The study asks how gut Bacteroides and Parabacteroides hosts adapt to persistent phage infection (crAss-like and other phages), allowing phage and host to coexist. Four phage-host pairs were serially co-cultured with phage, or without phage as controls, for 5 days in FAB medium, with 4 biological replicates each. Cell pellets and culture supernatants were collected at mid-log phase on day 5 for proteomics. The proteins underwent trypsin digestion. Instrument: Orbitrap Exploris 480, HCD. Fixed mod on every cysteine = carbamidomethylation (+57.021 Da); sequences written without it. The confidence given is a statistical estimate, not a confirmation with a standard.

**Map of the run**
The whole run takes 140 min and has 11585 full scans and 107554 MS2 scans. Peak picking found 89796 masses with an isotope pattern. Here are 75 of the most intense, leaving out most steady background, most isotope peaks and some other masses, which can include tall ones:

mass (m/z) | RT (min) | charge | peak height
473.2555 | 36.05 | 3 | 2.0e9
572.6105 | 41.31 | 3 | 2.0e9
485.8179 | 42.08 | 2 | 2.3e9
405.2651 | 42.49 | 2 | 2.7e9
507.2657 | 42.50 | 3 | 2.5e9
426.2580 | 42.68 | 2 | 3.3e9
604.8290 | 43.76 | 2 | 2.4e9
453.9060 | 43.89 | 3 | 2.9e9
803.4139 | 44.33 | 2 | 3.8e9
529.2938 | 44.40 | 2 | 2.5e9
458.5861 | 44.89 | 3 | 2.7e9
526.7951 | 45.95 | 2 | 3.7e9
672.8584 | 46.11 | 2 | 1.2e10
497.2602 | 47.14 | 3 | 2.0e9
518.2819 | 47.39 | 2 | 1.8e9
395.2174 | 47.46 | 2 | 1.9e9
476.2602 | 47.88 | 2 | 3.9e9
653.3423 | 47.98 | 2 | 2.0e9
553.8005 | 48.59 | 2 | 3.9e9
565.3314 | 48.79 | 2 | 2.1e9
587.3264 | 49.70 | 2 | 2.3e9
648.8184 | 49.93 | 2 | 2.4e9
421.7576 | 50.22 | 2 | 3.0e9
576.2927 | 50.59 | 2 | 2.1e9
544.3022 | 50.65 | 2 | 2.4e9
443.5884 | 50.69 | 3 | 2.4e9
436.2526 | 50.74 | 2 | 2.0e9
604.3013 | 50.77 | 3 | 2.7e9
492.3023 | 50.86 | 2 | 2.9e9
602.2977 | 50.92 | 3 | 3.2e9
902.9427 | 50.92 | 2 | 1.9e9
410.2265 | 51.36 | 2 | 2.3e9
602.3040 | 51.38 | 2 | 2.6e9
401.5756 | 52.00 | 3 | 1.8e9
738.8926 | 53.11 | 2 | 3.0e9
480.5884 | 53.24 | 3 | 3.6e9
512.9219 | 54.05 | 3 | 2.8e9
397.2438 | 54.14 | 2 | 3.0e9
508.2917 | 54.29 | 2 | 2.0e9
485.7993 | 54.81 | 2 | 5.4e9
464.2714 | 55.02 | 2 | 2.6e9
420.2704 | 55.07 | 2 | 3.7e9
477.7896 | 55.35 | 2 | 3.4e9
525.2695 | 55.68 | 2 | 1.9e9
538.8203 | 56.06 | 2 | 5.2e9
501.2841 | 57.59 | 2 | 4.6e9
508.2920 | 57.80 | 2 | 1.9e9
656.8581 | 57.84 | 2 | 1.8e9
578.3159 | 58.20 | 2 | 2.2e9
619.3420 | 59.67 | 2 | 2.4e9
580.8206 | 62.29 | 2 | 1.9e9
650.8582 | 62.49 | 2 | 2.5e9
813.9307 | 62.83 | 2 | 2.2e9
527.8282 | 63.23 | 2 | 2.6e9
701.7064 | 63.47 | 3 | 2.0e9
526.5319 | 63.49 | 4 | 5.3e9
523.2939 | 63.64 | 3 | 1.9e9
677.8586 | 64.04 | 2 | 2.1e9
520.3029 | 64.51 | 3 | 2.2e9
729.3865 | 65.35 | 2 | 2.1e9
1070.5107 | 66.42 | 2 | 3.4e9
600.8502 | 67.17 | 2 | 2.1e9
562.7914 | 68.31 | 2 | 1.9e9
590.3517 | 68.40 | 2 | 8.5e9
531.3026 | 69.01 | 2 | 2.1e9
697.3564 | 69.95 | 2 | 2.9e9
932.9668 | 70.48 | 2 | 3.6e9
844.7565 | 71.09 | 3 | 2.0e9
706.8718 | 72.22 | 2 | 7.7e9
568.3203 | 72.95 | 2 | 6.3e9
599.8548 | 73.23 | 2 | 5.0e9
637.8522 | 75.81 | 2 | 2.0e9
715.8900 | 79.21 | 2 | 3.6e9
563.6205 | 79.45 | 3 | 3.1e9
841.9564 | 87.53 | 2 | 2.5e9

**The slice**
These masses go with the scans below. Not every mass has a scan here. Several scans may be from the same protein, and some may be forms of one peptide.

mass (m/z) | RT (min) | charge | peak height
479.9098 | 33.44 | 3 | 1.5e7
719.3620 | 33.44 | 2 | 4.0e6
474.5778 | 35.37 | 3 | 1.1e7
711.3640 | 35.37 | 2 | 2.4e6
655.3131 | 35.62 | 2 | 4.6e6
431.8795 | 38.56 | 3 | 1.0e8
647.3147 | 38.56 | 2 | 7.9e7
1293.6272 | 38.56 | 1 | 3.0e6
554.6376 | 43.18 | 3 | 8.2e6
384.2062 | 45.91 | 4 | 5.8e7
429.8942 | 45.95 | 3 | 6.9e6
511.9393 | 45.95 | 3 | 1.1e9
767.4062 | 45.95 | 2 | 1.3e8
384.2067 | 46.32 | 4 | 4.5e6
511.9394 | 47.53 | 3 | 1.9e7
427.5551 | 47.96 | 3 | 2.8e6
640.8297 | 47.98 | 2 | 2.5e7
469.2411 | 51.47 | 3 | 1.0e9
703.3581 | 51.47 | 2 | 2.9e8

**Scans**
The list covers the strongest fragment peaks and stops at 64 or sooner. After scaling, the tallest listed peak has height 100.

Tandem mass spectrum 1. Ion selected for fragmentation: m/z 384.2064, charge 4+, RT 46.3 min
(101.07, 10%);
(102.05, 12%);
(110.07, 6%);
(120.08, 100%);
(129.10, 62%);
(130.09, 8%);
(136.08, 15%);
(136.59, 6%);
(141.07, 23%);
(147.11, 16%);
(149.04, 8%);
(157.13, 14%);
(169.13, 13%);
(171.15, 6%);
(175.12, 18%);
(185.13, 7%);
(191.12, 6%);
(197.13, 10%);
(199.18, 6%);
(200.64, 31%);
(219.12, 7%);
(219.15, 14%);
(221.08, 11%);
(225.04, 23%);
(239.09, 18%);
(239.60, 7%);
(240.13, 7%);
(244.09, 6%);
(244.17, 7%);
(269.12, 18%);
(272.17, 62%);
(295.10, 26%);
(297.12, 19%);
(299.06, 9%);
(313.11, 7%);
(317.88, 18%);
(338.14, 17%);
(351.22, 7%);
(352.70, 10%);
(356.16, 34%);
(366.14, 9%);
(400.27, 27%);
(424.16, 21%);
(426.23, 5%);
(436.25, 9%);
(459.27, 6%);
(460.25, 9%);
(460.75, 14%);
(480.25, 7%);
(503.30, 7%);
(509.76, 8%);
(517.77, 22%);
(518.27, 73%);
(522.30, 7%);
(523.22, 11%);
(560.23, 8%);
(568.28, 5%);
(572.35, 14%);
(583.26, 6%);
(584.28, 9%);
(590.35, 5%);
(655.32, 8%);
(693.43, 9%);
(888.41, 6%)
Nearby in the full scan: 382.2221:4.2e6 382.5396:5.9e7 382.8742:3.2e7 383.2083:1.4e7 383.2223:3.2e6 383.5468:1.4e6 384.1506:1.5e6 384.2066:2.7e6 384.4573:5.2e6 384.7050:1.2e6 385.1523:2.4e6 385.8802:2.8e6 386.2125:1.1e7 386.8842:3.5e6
Top candidate: KVFAEKPAEFDPR
Probability correct: 90%
Explained peaks:
120.08  imm. F
272.17  y(2)
175.12  y(1)
102.05  imm. E
480.25  y(8)^2+
136.59  y(2)^2+

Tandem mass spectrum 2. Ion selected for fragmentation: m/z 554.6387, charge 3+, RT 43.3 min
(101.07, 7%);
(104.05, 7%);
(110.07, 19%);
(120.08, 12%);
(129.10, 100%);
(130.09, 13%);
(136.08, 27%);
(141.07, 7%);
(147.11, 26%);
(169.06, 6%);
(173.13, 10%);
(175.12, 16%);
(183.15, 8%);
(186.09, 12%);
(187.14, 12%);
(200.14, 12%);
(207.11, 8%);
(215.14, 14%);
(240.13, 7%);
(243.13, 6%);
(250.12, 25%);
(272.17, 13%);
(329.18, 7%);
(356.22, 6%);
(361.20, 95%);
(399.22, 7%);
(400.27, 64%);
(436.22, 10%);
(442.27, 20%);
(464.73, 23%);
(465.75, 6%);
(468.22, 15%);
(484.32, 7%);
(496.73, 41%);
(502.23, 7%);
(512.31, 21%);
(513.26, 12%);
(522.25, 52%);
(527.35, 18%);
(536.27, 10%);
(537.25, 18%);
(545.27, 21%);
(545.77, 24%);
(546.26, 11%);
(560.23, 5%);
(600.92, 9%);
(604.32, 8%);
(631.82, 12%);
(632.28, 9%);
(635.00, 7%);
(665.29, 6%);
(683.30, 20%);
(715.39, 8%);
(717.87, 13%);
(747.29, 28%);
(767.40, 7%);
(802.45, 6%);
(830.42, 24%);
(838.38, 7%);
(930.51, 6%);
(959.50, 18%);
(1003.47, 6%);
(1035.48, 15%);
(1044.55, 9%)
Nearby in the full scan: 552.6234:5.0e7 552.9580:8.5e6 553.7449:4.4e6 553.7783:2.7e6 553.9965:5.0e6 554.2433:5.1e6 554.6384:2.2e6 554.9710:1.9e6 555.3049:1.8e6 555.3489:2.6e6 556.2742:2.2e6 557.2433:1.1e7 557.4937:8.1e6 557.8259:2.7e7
Top candidate: KVFAEKPAEFDPRK
Probability correct: 90%
Explained peaks:
129.10  y(1)-H2O
400.27  y(3)
147.11  y(1)
959.50  y(8)
717.87  y(12)^2+
130.09  y(1)-NH3
631.82  b(11)^2+
120.08  imm. F
767.40  y(13)^2+

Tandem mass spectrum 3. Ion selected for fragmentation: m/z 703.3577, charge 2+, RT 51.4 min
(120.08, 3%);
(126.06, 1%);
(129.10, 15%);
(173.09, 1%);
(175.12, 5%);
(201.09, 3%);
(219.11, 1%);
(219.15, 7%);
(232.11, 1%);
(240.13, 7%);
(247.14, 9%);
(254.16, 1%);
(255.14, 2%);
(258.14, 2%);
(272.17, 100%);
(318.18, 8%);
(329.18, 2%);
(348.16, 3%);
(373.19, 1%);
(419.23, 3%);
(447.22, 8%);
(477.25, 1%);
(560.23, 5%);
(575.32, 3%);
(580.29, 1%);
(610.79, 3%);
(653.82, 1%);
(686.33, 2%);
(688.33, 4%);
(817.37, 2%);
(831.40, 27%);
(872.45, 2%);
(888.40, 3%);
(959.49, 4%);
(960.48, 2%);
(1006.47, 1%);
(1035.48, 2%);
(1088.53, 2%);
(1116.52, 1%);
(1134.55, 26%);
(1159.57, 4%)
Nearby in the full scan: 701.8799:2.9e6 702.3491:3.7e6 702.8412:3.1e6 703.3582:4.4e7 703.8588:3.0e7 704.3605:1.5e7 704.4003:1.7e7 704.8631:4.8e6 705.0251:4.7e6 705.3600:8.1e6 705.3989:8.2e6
Top candidate: VFAEKPAEFDPR
Probability correct: 99%
Explained peaks:
272.17  y(2)
831.40  y(7)
1134.55  b(10)
247.14  b(2)
318.18  b(3)
447.22  b(4)
240.13  internal EK-H2O
219.15  a(2)
175.12  y(1)
560.23  internal PAEFD
959.49  y(8)
1159.57  y(10)
120.08  imm. F
419.23  a(4)
201.09  internal AE
348.16  internal FAE
575.32  b(5)
258.14  internal EK
255.14  y(2)-NH3
1088.53  y(9)
329.18  internal AEK
872.45  b(8)
580.29  y(10)^2+
653.82  y(11)^2+
254.16  y(2)-H2O
219.11  internal FA
1116.52  b(10)-H2O
173.09  internal AE-CO

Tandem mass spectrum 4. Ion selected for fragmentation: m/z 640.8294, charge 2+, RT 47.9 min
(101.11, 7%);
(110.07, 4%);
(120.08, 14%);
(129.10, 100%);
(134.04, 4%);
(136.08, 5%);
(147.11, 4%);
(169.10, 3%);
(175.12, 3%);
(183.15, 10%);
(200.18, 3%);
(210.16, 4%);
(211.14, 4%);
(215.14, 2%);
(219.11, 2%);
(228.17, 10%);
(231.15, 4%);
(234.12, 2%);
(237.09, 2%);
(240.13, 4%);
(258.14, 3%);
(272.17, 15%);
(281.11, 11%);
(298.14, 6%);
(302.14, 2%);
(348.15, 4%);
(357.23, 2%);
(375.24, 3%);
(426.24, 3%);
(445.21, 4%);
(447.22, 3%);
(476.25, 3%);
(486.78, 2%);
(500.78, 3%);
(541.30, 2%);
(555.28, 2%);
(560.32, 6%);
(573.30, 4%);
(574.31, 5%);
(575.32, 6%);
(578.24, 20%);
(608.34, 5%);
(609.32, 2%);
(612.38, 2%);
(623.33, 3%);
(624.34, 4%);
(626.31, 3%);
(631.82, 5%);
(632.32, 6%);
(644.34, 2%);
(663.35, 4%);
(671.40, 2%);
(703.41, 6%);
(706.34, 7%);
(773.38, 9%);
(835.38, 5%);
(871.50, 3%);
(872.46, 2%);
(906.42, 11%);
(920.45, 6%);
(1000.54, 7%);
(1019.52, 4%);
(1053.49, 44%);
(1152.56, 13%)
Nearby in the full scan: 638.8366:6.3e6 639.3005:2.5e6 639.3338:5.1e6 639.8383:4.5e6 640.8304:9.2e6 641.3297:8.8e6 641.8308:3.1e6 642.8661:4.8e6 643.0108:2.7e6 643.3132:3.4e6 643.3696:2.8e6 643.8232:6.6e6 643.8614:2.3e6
Top candidate: KVFAEKPAEFD
Probability correct: 99%
Explained peaks:
1053.49  y(9)
578.24  y(5)
120.08  imm. F
1152.56  y(10)
906.42  y(8)
281.11  y(2)
228.17  b(2)
1000.54  b(9)
706.34  y(6)
101.11  a(1)
632.32  p-NH3^2+
298.14  internal PAE
575.32  b(5)
703.41  b(6)
574.31  b(10)^2+
835.38  y(7)
631.82  p-H2O^2+
348.15  internal FAE
210.16  b(2)-H2O
240.13  internal EK-H2O
211.14  b(2)-NH3
134.04  y(1)
445.21  internal PAEF
375.24  b(3)
258.14  internal EK
169.10  internal PA
426.24  internal AEKP
476.25  internal FAEK
871.50  b(8)
500.78  b(9)^2+
200.18  a(2)
447.22  internal VFAE
357.23  b(3)-H2O
219.11  internal FA

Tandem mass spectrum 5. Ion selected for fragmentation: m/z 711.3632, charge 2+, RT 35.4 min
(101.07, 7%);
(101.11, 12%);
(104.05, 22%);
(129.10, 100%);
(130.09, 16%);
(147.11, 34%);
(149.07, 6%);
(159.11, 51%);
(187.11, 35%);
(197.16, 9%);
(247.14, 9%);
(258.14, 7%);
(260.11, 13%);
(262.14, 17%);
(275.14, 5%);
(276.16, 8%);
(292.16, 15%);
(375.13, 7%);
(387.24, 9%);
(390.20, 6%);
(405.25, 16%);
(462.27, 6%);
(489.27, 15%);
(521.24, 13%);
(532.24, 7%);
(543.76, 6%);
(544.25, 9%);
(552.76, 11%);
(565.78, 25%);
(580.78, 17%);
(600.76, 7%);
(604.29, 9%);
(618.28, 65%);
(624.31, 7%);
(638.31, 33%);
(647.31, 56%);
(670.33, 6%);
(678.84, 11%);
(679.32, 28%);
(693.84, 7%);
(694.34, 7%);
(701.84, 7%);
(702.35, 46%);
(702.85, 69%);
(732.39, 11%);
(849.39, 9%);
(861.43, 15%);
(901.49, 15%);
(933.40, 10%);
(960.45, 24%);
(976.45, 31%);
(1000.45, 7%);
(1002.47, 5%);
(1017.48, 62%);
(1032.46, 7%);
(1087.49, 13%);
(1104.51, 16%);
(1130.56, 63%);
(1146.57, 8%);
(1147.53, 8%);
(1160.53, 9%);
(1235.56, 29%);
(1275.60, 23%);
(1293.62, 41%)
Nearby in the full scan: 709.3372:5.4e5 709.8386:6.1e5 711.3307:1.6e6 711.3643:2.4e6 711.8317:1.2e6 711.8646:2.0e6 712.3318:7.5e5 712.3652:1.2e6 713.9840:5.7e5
Top candidate: KYLGPARDNMEK
Probability correct: 99%
Explained peaks:
129.10  y(1)-H2O
702.85  p-NH3^2+
1130.56  y(10)
1017.48  y(9)
647.31  y(11)^2+
1293.62  y(11)
147.11  y(1)
638.31  b(11)^2+
565.78  y(10)^2+
960.45  y(8)
1275.60  b(11)
104.05  imm. M
130.09  y(1)-NH3
405.25  b(3)
901.49  b(8)
292.16  b(2)
521.24  y(4)
101.11  a(1)
387.24  b(3)-H2O
1146.57  b(10)
276.16  y(2)
375.13  internal NME
258.14  y(2)-H2O
1000.45  y(9)-NH3
462.27  b(4)
275.14  b(2)-NH3
Another precursor seems to contribute: SVMQDEKDVQDK (2+), giving b(2) 187.11, y(2) 262.14, y(3) 390.20, y(4) 489.27, y(5) 604.29, y(6) 732.39, y(7) 861.43, b(8) 933.40, y(8) 976.45, b(9) 1032.46, y(9) 1104.51, b(10) 1160.53, y(10) 1235.56

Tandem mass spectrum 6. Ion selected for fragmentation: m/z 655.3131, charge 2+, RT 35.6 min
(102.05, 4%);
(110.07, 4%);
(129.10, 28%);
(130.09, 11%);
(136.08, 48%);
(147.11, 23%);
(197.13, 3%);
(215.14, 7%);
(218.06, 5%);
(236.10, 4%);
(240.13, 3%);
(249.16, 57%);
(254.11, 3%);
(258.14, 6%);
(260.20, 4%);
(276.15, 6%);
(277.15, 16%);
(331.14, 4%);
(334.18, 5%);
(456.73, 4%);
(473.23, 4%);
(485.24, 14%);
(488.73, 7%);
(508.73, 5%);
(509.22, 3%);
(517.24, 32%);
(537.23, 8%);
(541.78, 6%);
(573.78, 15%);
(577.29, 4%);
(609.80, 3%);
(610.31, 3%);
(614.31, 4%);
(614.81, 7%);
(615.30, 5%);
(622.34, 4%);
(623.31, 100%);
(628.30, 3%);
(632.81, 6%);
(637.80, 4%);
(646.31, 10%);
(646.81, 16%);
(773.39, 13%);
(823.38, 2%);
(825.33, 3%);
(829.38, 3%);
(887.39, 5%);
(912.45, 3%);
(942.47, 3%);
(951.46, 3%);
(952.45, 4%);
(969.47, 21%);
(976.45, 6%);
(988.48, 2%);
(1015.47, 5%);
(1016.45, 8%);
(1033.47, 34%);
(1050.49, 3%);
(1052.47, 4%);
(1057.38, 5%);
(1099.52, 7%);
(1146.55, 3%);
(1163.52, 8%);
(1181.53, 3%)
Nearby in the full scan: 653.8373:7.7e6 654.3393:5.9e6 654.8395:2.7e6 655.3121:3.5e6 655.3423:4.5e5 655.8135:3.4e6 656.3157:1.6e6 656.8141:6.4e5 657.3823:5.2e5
Against scan 5, the neutral mass is about 112.10 Da lighter. The peaks in common include scan 5's y(1) and y(2). Shifted by that mass: that scan's b(11) to 1163.52 (b(10) here).
Top candidate: YLGPARDNM(ox)EK
Probability correct: 99%
Explained peaks:
623.31  p-CH4SO^2+
249.16  a(2)
136.08  imm. Y
1033.47  y(9)
517.24  y(9)^2+
129.10  y(1)-H2O
147.11  y(1)
969.47  y(9)-CH4SO
277.15  b(2)
573.78  y(10)^2+
485.24  y(9)-CH4SO^2+
773.39  b(7)
130.09  y(1)-NH3
646.31  p-H2O^2+
537.23  y(4)
1163.52  b(10)
488.73  y(8)^2+
1099.52  b(10)-CH4SO
541.78  y(10)-CH4SO^2+
976.45  y(8)
276.15  y(2)
258.14  y(2)-H2O
508.73  b(9)-H2O^2+
1015.47  y(9)-H2O
334.18  b(3)
102.05  imm. E
473.23  y(4)-CH4SO
456.73  y(8)-CH4SO^2+
1146.55  y(10)
509.22  b(9)-NH3^2+
912.45  y(8)-CH4SO

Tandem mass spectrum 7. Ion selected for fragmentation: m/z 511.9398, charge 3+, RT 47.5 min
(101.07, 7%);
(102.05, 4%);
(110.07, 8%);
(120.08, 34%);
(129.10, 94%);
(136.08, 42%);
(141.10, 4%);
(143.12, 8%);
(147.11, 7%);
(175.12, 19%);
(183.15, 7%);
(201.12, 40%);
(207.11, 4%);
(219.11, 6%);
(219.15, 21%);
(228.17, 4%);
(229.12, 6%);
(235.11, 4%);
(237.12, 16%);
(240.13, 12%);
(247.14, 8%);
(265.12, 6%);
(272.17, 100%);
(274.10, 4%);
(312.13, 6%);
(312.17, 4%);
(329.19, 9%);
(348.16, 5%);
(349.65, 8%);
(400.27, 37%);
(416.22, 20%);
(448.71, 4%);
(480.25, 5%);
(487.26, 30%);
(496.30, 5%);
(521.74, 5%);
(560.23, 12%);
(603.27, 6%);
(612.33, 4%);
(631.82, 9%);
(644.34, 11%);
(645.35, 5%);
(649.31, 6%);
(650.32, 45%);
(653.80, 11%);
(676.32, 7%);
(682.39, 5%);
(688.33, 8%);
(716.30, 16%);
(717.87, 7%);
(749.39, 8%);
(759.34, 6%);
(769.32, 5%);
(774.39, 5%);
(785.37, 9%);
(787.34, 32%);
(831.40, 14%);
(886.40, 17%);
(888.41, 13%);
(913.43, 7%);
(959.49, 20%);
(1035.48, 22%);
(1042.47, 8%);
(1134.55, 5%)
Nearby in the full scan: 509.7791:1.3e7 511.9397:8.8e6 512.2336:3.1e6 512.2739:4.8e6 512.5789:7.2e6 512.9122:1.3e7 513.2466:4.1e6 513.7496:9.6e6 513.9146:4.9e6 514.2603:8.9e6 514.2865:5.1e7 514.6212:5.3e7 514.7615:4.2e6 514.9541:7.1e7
Relative to scan 2, this peptide measures about 128.10 Da lighter. Recurring here: scan 2's y(1), y(3), y(8) and y(12)^2+.
Top candidate: VFAEKPAEFDPRK
Probability correct: 85%
Explained peaks:
129.10  y(1)-H2O
400.27  y(3)
120.08  imm. F
219.15  a(2)
959.49  y(8)
644.34  y(11)^2+
247.14  b(2)
147.11  y(1)
717.87  y(12)^2+
480.25  y(8)^2+
1134.55  b(10)
102.05  imm. E
Another precursor seems to contribute: HFDGTTGAVYASPGR (3+), giving y(1) 175.12, y(3) 329.19, y(4) 416.22, y(5) 487.26, y(6) 650.32, b(7) 716.30, y(7) 749.39, b(8) 787.34, b(9) 886.40

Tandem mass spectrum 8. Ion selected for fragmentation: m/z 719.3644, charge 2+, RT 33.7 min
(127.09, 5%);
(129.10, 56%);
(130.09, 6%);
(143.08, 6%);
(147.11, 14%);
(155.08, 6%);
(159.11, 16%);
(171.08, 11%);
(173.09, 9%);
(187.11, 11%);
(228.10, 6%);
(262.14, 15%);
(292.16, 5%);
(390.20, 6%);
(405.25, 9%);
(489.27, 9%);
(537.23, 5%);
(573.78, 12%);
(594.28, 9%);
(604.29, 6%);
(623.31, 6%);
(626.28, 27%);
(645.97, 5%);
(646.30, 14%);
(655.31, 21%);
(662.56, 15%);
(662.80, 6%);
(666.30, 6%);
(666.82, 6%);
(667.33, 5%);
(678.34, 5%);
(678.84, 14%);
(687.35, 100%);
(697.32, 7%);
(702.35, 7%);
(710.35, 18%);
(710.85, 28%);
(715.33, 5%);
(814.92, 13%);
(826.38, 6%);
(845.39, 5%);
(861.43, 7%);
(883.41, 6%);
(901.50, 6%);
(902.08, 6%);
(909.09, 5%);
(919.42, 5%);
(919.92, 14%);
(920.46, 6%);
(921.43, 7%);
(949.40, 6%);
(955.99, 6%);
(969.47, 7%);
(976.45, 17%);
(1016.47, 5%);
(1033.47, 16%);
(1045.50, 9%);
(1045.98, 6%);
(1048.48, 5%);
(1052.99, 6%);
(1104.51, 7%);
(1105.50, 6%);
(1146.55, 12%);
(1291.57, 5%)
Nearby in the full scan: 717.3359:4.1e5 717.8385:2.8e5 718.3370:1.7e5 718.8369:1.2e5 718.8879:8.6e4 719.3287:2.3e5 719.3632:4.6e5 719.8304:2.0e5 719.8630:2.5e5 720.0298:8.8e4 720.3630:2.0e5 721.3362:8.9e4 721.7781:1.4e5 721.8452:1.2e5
Relative to scan 5, this peptide measures about 16.00 Da heavier. Shared peaks include that scan's b(2), b(3) and y(1). Moved by the same mass, divided by the ion's charge: scan 5's b(11)^2+ to 646.30, y(4) to 537.23, y(8) to 976.45, y(9) to 1033.47, y(10) to 1146.55.
Top candidate: KYLGPARDNM(ox)EK
Probability correct: 99%
Explained peaks:
129.10  y(1)-H2O
710.85  p-NH3^2+
655.31  y(11)^2+
710.35  p-H2O^2+
976.45  y(8)
1033.47  y(9)
147.11  y(1)
646.30  b(11)^2+
573.78  y(10)^2+
1146.55  y(10)
405.25  b(3)
969.47  y(9)-CH4SO
623.31  y(11)-CH4SO^2+
130.09  y(1)-NH3
292.16  b(2)
537.23  y(4)
Another precursor seems to contribute: SVM(ox)QDEKDVQDK (2+), giving b(2) 187.11, y(2) 262.14, y(3) 390.20, y(4) 489.27, y(5) 604.29, y(7) 861.43, y(9) 1104.51

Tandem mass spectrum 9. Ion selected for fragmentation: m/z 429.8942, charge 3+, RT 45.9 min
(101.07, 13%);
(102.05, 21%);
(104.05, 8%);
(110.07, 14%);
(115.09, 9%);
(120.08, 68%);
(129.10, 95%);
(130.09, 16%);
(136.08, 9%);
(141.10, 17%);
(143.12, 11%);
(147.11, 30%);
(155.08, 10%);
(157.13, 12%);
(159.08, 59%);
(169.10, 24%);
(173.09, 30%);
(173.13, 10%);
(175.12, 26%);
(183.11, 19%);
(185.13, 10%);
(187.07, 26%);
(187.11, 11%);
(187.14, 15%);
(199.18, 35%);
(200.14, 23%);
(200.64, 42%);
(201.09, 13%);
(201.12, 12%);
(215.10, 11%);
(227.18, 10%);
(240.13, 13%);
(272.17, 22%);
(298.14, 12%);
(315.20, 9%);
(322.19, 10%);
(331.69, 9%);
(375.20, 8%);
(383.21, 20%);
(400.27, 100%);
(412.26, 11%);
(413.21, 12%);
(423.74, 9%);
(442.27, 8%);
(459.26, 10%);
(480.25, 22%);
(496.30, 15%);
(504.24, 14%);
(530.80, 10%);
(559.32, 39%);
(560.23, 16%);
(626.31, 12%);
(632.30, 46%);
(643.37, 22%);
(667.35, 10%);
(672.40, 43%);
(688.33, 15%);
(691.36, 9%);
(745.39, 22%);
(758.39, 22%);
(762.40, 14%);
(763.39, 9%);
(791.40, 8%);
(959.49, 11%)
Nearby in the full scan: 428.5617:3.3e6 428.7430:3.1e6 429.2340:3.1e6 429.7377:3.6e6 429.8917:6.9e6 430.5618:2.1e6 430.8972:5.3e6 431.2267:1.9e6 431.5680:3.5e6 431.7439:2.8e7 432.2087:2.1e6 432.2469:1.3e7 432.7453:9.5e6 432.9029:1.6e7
Compared with scan 7, this peptide measures about 246.14 Da lighter. Shared peaks include scan 7's y(1), y(3), y(8) and y(8)^2+.
Top candidate: AEKPAEFDPRK
Probability correct: 99%
Explained peaks:
400.27  y(3)
129.10  y(1)-H2O
120.08  imm. F
200.64  y(3)^2+
147.11  y(1)
173.09  a(2)
480.25  y(8)^2+
102.05  imm. E
560.23  internal PAEFD
130.09  y(1)-NH3
201.09  b(2)
240.13  b(5)-H2O^2+
626.31  b(6)
298.14  internal PAE
959.49  y(8)
331.69  y(5)^2+
791.40  y(6)

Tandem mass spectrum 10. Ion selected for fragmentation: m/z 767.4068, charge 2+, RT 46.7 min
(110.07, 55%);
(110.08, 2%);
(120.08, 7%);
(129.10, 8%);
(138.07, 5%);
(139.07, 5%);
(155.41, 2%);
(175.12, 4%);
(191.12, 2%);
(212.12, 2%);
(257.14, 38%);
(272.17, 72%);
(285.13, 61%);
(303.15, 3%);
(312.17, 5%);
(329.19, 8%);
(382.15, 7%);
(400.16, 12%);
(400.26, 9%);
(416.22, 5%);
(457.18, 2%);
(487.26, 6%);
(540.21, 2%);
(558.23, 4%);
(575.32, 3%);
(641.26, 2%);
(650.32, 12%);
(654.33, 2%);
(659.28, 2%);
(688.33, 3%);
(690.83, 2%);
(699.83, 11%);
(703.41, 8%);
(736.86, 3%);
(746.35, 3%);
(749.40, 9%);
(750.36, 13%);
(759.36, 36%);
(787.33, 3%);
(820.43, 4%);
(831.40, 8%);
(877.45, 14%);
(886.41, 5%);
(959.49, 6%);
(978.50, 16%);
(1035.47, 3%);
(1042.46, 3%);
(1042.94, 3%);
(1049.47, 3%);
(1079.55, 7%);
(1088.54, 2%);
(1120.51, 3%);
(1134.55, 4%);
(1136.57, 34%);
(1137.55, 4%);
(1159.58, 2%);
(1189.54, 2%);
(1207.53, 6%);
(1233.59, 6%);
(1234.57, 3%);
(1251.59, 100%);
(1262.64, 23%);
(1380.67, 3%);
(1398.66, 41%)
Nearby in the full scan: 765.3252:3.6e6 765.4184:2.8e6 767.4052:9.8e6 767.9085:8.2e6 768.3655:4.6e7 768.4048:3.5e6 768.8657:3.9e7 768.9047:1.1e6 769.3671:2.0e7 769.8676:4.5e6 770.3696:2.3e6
Relative to scan 3, the neutral mass is about 128.10 Da heavier. Recurring here: scan 3's y(1), y(2), y(7), y(8), y(9) and y(10). Shifted by that mass: that scan's b(4) to 575.32 (b(5) here), b(5) to 703.41 (b(6) here), b(10) to 1262.64 (b(11) here).
Top candidate: KVFAEKPAEFDPR
Probability correct: 99%
Explained peaks:
272.17  y(2)
1262.64  b(11)
831.40  y(7)
703.41  b(6)
120.08  imm. F
959.49  y(8)
175.12  y(1)
575.32  b(5)
1159.58  y(10)
1088.54  y(9)
Another precursor seems to contribute: HFDGTTGAVYASPGR (2+), giving b(2) 285.13, y(3) 329.19, b(3) 400.16, y(4) 416.22, b(4) 457.18, y(5) 487.26, y(6) 650.32, b(6) 659.28, y(7) 749.40, y(8) 820.43, y(9) 877.45, b(9) 886.41, y(10) 978.50, b(10) 1049.47, y(11) 1079.55, b(11) 1120.51, y(12) 1136.57, b(12) 1207.53, y(13) 1251.59, y(14) 1398.66

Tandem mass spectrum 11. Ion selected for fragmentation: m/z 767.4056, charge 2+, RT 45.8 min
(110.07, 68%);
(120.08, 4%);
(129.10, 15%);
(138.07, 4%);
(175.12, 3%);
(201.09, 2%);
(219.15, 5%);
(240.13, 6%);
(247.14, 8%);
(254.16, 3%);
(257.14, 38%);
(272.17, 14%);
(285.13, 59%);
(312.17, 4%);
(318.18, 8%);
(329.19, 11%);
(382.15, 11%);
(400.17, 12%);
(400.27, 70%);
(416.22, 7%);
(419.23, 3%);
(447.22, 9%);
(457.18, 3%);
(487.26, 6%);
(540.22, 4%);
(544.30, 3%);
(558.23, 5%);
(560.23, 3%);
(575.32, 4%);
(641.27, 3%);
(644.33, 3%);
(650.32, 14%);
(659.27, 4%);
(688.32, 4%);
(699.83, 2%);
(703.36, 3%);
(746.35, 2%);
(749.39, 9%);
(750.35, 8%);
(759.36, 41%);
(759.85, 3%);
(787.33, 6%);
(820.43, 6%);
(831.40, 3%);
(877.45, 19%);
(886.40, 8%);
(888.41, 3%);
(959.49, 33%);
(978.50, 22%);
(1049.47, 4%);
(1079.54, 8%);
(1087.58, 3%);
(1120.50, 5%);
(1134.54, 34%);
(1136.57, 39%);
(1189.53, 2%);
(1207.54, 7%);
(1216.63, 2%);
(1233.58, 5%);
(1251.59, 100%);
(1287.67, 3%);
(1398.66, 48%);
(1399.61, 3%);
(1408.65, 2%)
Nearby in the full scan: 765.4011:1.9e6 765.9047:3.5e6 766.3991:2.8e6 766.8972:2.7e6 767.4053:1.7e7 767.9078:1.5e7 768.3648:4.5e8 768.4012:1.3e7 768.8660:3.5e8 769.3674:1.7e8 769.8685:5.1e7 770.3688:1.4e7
Same neutral mass as scan 7, at another charge, but 2 min earlier. Shared peaks include scan 7's b(2), b(10), y(3), y(8) and y(11)^2+.
Top candidate: VFAEKPAEFDPRK
Probability correct: 90%
Explained peaks:
400.27  y(3)
1134.54  b(10)
959.49  y(8)
129.10  y(1)-H2O
447.22  b(4)
247.14  b(2)
318.18  b(3)
219.15  a(2)
120.08  imm. F
575.32  b(5)
1087.58  y(9)
419.23  a(4)
644.33  y(11)^2+
1287.67  y(11)
560.23  internal PAEFD
544.30  y(9)^2+
1216.63  y(10)
Another precursor seems to contribute: HFDGTTGAVYASPGR (2+), giving y(1) 175.12, b(2) 285.13, y(3) 329.19, y(4) 416.22, b(4) 457.18, y(5) 487.26, b(5) 558.23, y(6) 650.32, b(6) 659.27, y(7) 749.39, b(8) 787.33, y(8) 820.43, y(9) 877.45, b(9) 886.40, y(10) 978.50, b(10) 1049.47, y(11) 1079.54, b(11) 1120.50, y(12) 1136.57, b(12) 1207.54, y(13) 1251.59, y(14) 1398.66

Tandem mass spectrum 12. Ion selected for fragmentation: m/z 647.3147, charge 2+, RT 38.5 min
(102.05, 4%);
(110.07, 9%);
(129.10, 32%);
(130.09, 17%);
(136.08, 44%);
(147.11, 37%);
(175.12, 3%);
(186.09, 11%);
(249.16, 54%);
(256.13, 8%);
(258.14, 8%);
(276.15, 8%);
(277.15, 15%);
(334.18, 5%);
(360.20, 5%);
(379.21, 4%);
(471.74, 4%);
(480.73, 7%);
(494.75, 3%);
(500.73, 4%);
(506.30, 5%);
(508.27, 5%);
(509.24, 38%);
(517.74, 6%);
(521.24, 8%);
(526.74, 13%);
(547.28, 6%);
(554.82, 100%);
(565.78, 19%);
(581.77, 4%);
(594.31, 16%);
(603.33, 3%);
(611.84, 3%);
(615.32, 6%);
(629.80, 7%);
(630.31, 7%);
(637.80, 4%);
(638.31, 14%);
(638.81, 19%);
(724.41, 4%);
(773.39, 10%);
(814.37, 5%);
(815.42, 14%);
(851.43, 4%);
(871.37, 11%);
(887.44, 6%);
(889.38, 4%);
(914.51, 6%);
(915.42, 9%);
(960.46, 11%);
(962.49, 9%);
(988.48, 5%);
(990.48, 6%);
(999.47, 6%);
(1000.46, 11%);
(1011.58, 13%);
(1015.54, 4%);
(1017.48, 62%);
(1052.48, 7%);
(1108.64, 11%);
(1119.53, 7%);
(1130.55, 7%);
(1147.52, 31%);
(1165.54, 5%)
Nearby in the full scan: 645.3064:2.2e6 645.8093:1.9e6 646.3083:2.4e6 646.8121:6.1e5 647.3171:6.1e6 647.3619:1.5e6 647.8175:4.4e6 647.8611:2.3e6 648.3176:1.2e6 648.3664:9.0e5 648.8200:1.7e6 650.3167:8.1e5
Against scan 6, this peptide measures about 16.00 Da lighter. Shared peaks include that scan's b(2), b(3), b(7), y(1) and y(2). Moved by the same mass, divided by the ion's charge: that scan's b(10) to 1147.52, y(4) to 521.24, y(8) to 960.46, y(8)^2+ to 480.73, y(9) to 1017.48.
Top candidate: YLGPARDNMEK
Probability correct: 99%
Explained peaks:
1017.48  y(9)
249.16  a(2)
136.08  imm. Y
509.24  y(9)^2+
147.11  y(1)
129.10  y(1)-H2O
1147.52  b(10)
638.81  p-H2O^2+ 13C
565.78  y(10)^2+
130.09  y(1)-NH3
277.15  b(2)
638.31  p-H2O^2+
960.46  y(8)
773.39  b(7)
258.14  y(2)-H2O
521.24  y(4)
276.15  y(2)
480.73  y(8)^2+
1130.55  y(10)
999.47  y(9)-H2O
887.44  b(8)
334.18  b(3)
102.05  imm. E

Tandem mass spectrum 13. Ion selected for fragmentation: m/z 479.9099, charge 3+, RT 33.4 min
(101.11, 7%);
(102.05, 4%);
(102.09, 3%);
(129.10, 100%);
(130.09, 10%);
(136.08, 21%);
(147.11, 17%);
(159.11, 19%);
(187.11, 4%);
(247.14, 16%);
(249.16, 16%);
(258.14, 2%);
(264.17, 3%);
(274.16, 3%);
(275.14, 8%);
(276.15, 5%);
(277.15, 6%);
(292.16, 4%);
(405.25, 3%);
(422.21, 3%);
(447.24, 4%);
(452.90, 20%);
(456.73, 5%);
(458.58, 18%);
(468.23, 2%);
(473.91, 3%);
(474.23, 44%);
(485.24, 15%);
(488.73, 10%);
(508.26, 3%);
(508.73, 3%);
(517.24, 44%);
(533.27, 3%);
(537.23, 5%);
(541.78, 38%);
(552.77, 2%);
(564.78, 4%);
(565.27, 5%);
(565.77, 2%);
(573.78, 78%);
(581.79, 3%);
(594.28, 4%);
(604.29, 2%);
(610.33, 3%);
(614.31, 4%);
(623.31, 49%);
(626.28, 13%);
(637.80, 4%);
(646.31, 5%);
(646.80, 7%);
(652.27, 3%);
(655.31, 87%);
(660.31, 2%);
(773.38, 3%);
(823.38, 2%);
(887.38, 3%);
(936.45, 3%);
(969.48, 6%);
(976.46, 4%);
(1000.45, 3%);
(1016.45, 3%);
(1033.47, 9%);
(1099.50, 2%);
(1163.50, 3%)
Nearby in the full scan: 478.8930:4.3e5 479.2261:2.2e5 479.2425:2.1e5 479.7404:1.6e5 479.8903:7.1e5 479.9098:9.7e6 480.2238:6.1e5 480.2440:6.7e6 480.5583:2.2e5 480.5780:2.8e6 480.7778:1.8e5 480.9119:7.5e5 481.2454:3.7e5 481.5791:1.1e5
The same neutral mass as scan 8, in a different charge state and at about the same time. Recurring here: scan 8's b(3), b(11)^2+, y(1), y(4), y(8), y(9), y(10)^2+ and y(11)^2+.
Top candidate: KYLGPARDNM(ox)EK
Probability correct: 99%
Explained peaks:
129.10  y(1)-H2O
655.31  y(11)^2+
573.78  y(10)^2+
623.31  y(11)-CH4SO^2+
474.23  p-NH3^3+
517.24  y(9)^2+
541.78  y(10)-CH4SO^2+
136.08  imm. Y
458.58  p-CH4SO^3+
147.11  y(1)
249.16  internal YL-CO
485.24  y(9)-CH4SO^2+
130.09  y(1)-NH3
488.73  y(8)^2+
1033.47  y(9)
275.14  b(2)-NH3
101.11  a(1)
646.80  y(11)-NH3^2+
277.15  internal YL
646.31  b(11)^2+
565.27  y(10)-NH3^2+
456.73  y(8)-CH4SO^2+
276.15  y(2)
537.23  y(4)
292.16  b(2)
976.46  y(8)
564.78  y(10)-H2O^2+
637.80  b(11)-NH3^2+
102.05  imm. E
405.25  b(3)
274.16  b(2)-H2O
473.91  p-H2O^3+
1016.45  y(9)-NH3
508.26  b(9)^2+
264.17  a(2)
581.79  b(10)^2+
258.14  y(2)-H2O

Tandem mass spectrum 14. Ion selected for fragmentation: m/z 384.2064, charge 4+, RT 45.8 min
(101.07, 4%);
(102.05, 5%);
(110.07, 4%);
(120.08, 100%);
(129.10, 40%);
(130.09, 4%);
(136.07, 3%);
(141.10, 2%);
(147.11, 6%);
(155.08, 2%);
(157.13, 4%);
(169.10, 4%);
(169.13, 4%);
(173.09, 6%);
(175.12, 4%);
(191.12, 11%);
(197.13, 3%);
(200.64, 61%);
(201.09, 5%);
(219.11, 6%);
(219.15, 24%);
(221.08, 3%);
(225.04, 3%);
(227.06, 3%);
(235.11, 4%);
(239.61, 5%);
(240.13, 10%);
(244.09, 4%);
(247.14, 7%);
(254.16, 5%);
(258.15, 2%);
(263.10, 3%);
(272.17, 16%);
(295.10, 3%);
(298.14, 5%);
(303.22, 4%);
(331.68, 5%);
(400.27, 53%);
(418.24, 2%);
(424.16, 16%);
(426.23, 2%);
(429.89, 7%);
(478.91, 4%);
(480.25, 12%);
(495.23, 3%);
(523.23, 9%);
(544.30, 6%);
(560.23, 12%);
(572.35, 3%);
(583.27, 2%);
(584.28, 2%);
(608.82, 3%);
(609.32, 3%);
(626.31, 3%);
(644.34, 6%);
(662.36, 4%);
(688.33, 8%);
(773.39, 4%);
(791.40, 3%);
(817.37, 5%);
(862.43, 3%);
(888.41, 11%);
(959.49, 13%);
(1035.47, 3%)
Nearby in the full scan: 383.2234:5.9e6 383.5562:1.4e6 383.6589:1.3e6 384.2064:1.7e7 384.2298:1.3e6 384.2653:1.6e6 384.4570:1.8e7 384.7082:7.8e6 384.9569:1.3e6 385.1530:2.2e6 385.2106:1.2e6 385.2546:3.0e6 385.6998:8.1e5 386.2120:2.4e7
The same neutral mass as scan 11, in a different charge state and at about the same time. Recurring here: that scan's b(2), y(3), y(8), y(9)^2+ and y(11)^2+.
Top candidate: VFAEKPAEFDPRK
Probability correct: 99%
Explained peaks:
120.08  imm. F
200.64  y(3)^2+
400.27  y(3)
129.10  y(1)-H2O
219.15  a(2)
959.49  y(8)
560.23  internal PAEFD
480.25  y(8)^2+
191.12  internal FA-CO
429.89  y(11)^3+
247.14  b(2)
644.34  y(11)^2+
173.09  internal AE-CO
147.11  y(1)
219.11  internal FA
544.30  y(9)^2+
298.14  internal PAE
102.05  imm. E
254.16  internal PR
331.68  y(5)^2+
201.09  internal AE
773.39  y(6)-H2O
303.22  y(2)
130.09  y(1)-NH3
235.11  internal FD-CO
478.91  y(12)^3+
169.10  internal PA
662.36  y(5)
791.40  y(6)
862.43  y(7)
263.10  internal FD
609.32  y(10)^2+ 13C
608.82  y(10)^2+
426.23  internal AEKP
141.10  internal PA-CO
258.15  y(4)^2+

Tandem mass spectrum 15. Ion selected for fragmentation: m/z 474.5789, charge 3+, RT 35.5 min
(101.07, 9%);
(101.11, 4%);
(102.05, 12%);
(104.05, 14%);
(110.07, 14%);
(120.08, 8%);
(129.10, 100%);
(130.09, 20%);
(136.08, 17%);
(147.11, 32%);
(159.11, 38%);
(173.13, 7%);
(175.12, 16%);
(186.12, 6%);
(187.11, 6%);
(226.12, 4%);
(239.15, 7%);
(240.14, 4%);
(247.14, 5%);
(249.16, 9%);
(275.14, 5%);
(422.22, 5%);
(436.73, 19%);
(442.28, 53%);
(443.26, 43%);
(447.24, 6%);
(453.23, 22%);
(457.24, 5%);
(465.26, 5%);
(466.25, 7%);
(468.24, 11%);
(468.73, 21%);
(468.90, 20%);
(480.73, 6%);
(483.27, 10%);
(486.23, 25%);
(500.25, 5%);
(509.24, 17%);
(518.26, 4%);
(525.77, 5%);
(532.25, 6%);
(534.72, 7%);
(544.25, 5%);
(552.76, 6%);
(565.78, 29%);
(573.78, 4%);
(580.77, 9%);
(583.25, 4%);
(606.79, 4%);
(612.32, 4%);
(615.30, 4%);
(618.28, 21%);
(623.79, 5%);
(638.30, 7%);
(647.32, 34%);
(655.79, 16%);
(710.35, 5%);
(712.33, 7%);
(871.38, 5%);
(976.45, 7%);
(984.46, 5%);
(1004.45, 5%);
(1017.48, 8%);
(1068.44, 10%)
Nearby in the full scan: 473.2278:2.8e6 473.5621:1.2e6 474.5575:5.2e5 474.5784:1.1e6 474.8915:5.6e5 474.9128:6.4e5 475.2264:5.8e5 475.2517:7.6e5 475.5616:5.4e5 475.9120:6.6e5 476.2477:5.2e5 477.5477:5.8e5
Same neutral mass as scan 5, at another charge and at about the same time. Recurring here: that scan's y(1), y(9), y(10)^2+ and y(11)^2+.
Top candidate: KYLGPARDNMEK
Probability correct: 99%
Explained peaks:
129.10  y(1)-H2O
647.32  y(11)^2+
147.11  y(1)
565.78  y(10)^2+
468.90  p-NH3^3+
130.09  y(1)-NH3
509.24  y(9)^2+
136.08  imm. Y
104.05  imm. M
102.05  imm. E
1017.48  y(9)
480.73  y(8)^2+
275.14  b(2)-NH3
101.11  a(1)
226.12  internal GPA

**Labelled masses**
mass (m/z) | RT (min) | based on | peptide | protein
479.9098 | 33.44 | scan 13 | KYLGPARDNM(ox)EK | fructose-bisphosphate aldolase (A0A139KYC6)
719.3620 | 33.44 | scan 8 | KYLGPARDNM(ox)EK | fructose-bisphosphate aldolase (A0A139KYC6)
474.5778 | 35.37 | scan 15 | KYLGPARDNMEK | fructose-bisphosphate aldolase (A0A139KYC6)
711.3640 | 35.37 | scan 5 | KYLGPARDNMEK | fructose-bisphosphate aldolase (A0A139KYC6)
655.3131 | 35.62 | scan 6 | YLGPARDNM(ox)EK | fructose-bisphosphate aldolase (A0A139KYC6)
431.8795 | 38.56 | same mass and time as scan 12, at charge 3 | YLGPARDNMEK | fructose-bisphosphate aldolase (A0A139KYC6)
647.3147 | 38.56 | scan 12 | YLGPARDNMEK | fructose-bisphosphate aldolase (A0A139KYC6)
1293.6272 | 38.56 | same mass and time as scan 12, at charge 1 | YLGPARDNMEK | fructose-bisphosphate aldolase (A0A139KYC6)
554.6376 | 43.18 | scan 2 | KVFAEKPAEFDPRK | fructose-bisphosphate aldolase (A0A139KYC6)
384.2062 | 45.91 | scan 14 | VFAEKPAEFDPRK | fructose-bisphosphate aldolase (A0A139KYC6)
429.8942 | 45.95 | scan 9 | AEKPAEFDPRK | fructose-bisphosphate aldolase (A0A139KYC6)
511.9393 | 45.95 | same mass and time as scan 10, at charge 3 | KVFAEKPAEFDPR | fructose-bisphosphate aldolase (A0A139KYC6)
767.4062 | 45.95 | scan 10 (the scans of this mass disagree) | KVFAEKPAEFDPR | fructose-bisphosphate aldolase (A0A139KYC6)
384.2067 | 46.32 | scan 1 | KVFAEKPAEFDPR | fructose-bisphosphate aldolase (A0A139KYC6)
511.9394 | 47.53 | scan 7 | VFAEKPAEFDPRK | fructose-bisphosphate aldolase (A0A139KYC6)
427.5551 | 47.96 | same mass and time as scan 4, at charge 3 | KVFAEKPAEFD | fructose-bisphosphate aldolase (A0A139KYC6)
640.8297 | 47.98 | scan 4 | KVFAEKPAEFD | fructose-bisphosphate aldolase (A0A139KYC6)
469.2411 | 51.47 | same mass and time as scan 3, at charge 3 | VFAEKPAEFDPR | fructose-bisphosphate aldolase (A0A139KYC6)
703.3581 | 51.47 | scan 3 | VFAEKPAEFDPR | fructose-bisphosphate aldolase (A0A139KYC6)

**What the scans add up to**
- Scans 1, 2, 3, 4, 5, 6, 7, 8, 9, 10, 11, 12, 13, 14 and 15: 8 peptides of fructose-bisphosphate aldolase (DW712_15390, A0A139KYC6, Bacteroides intestinalis). These scans cover residues 292-316 of its 334 residues.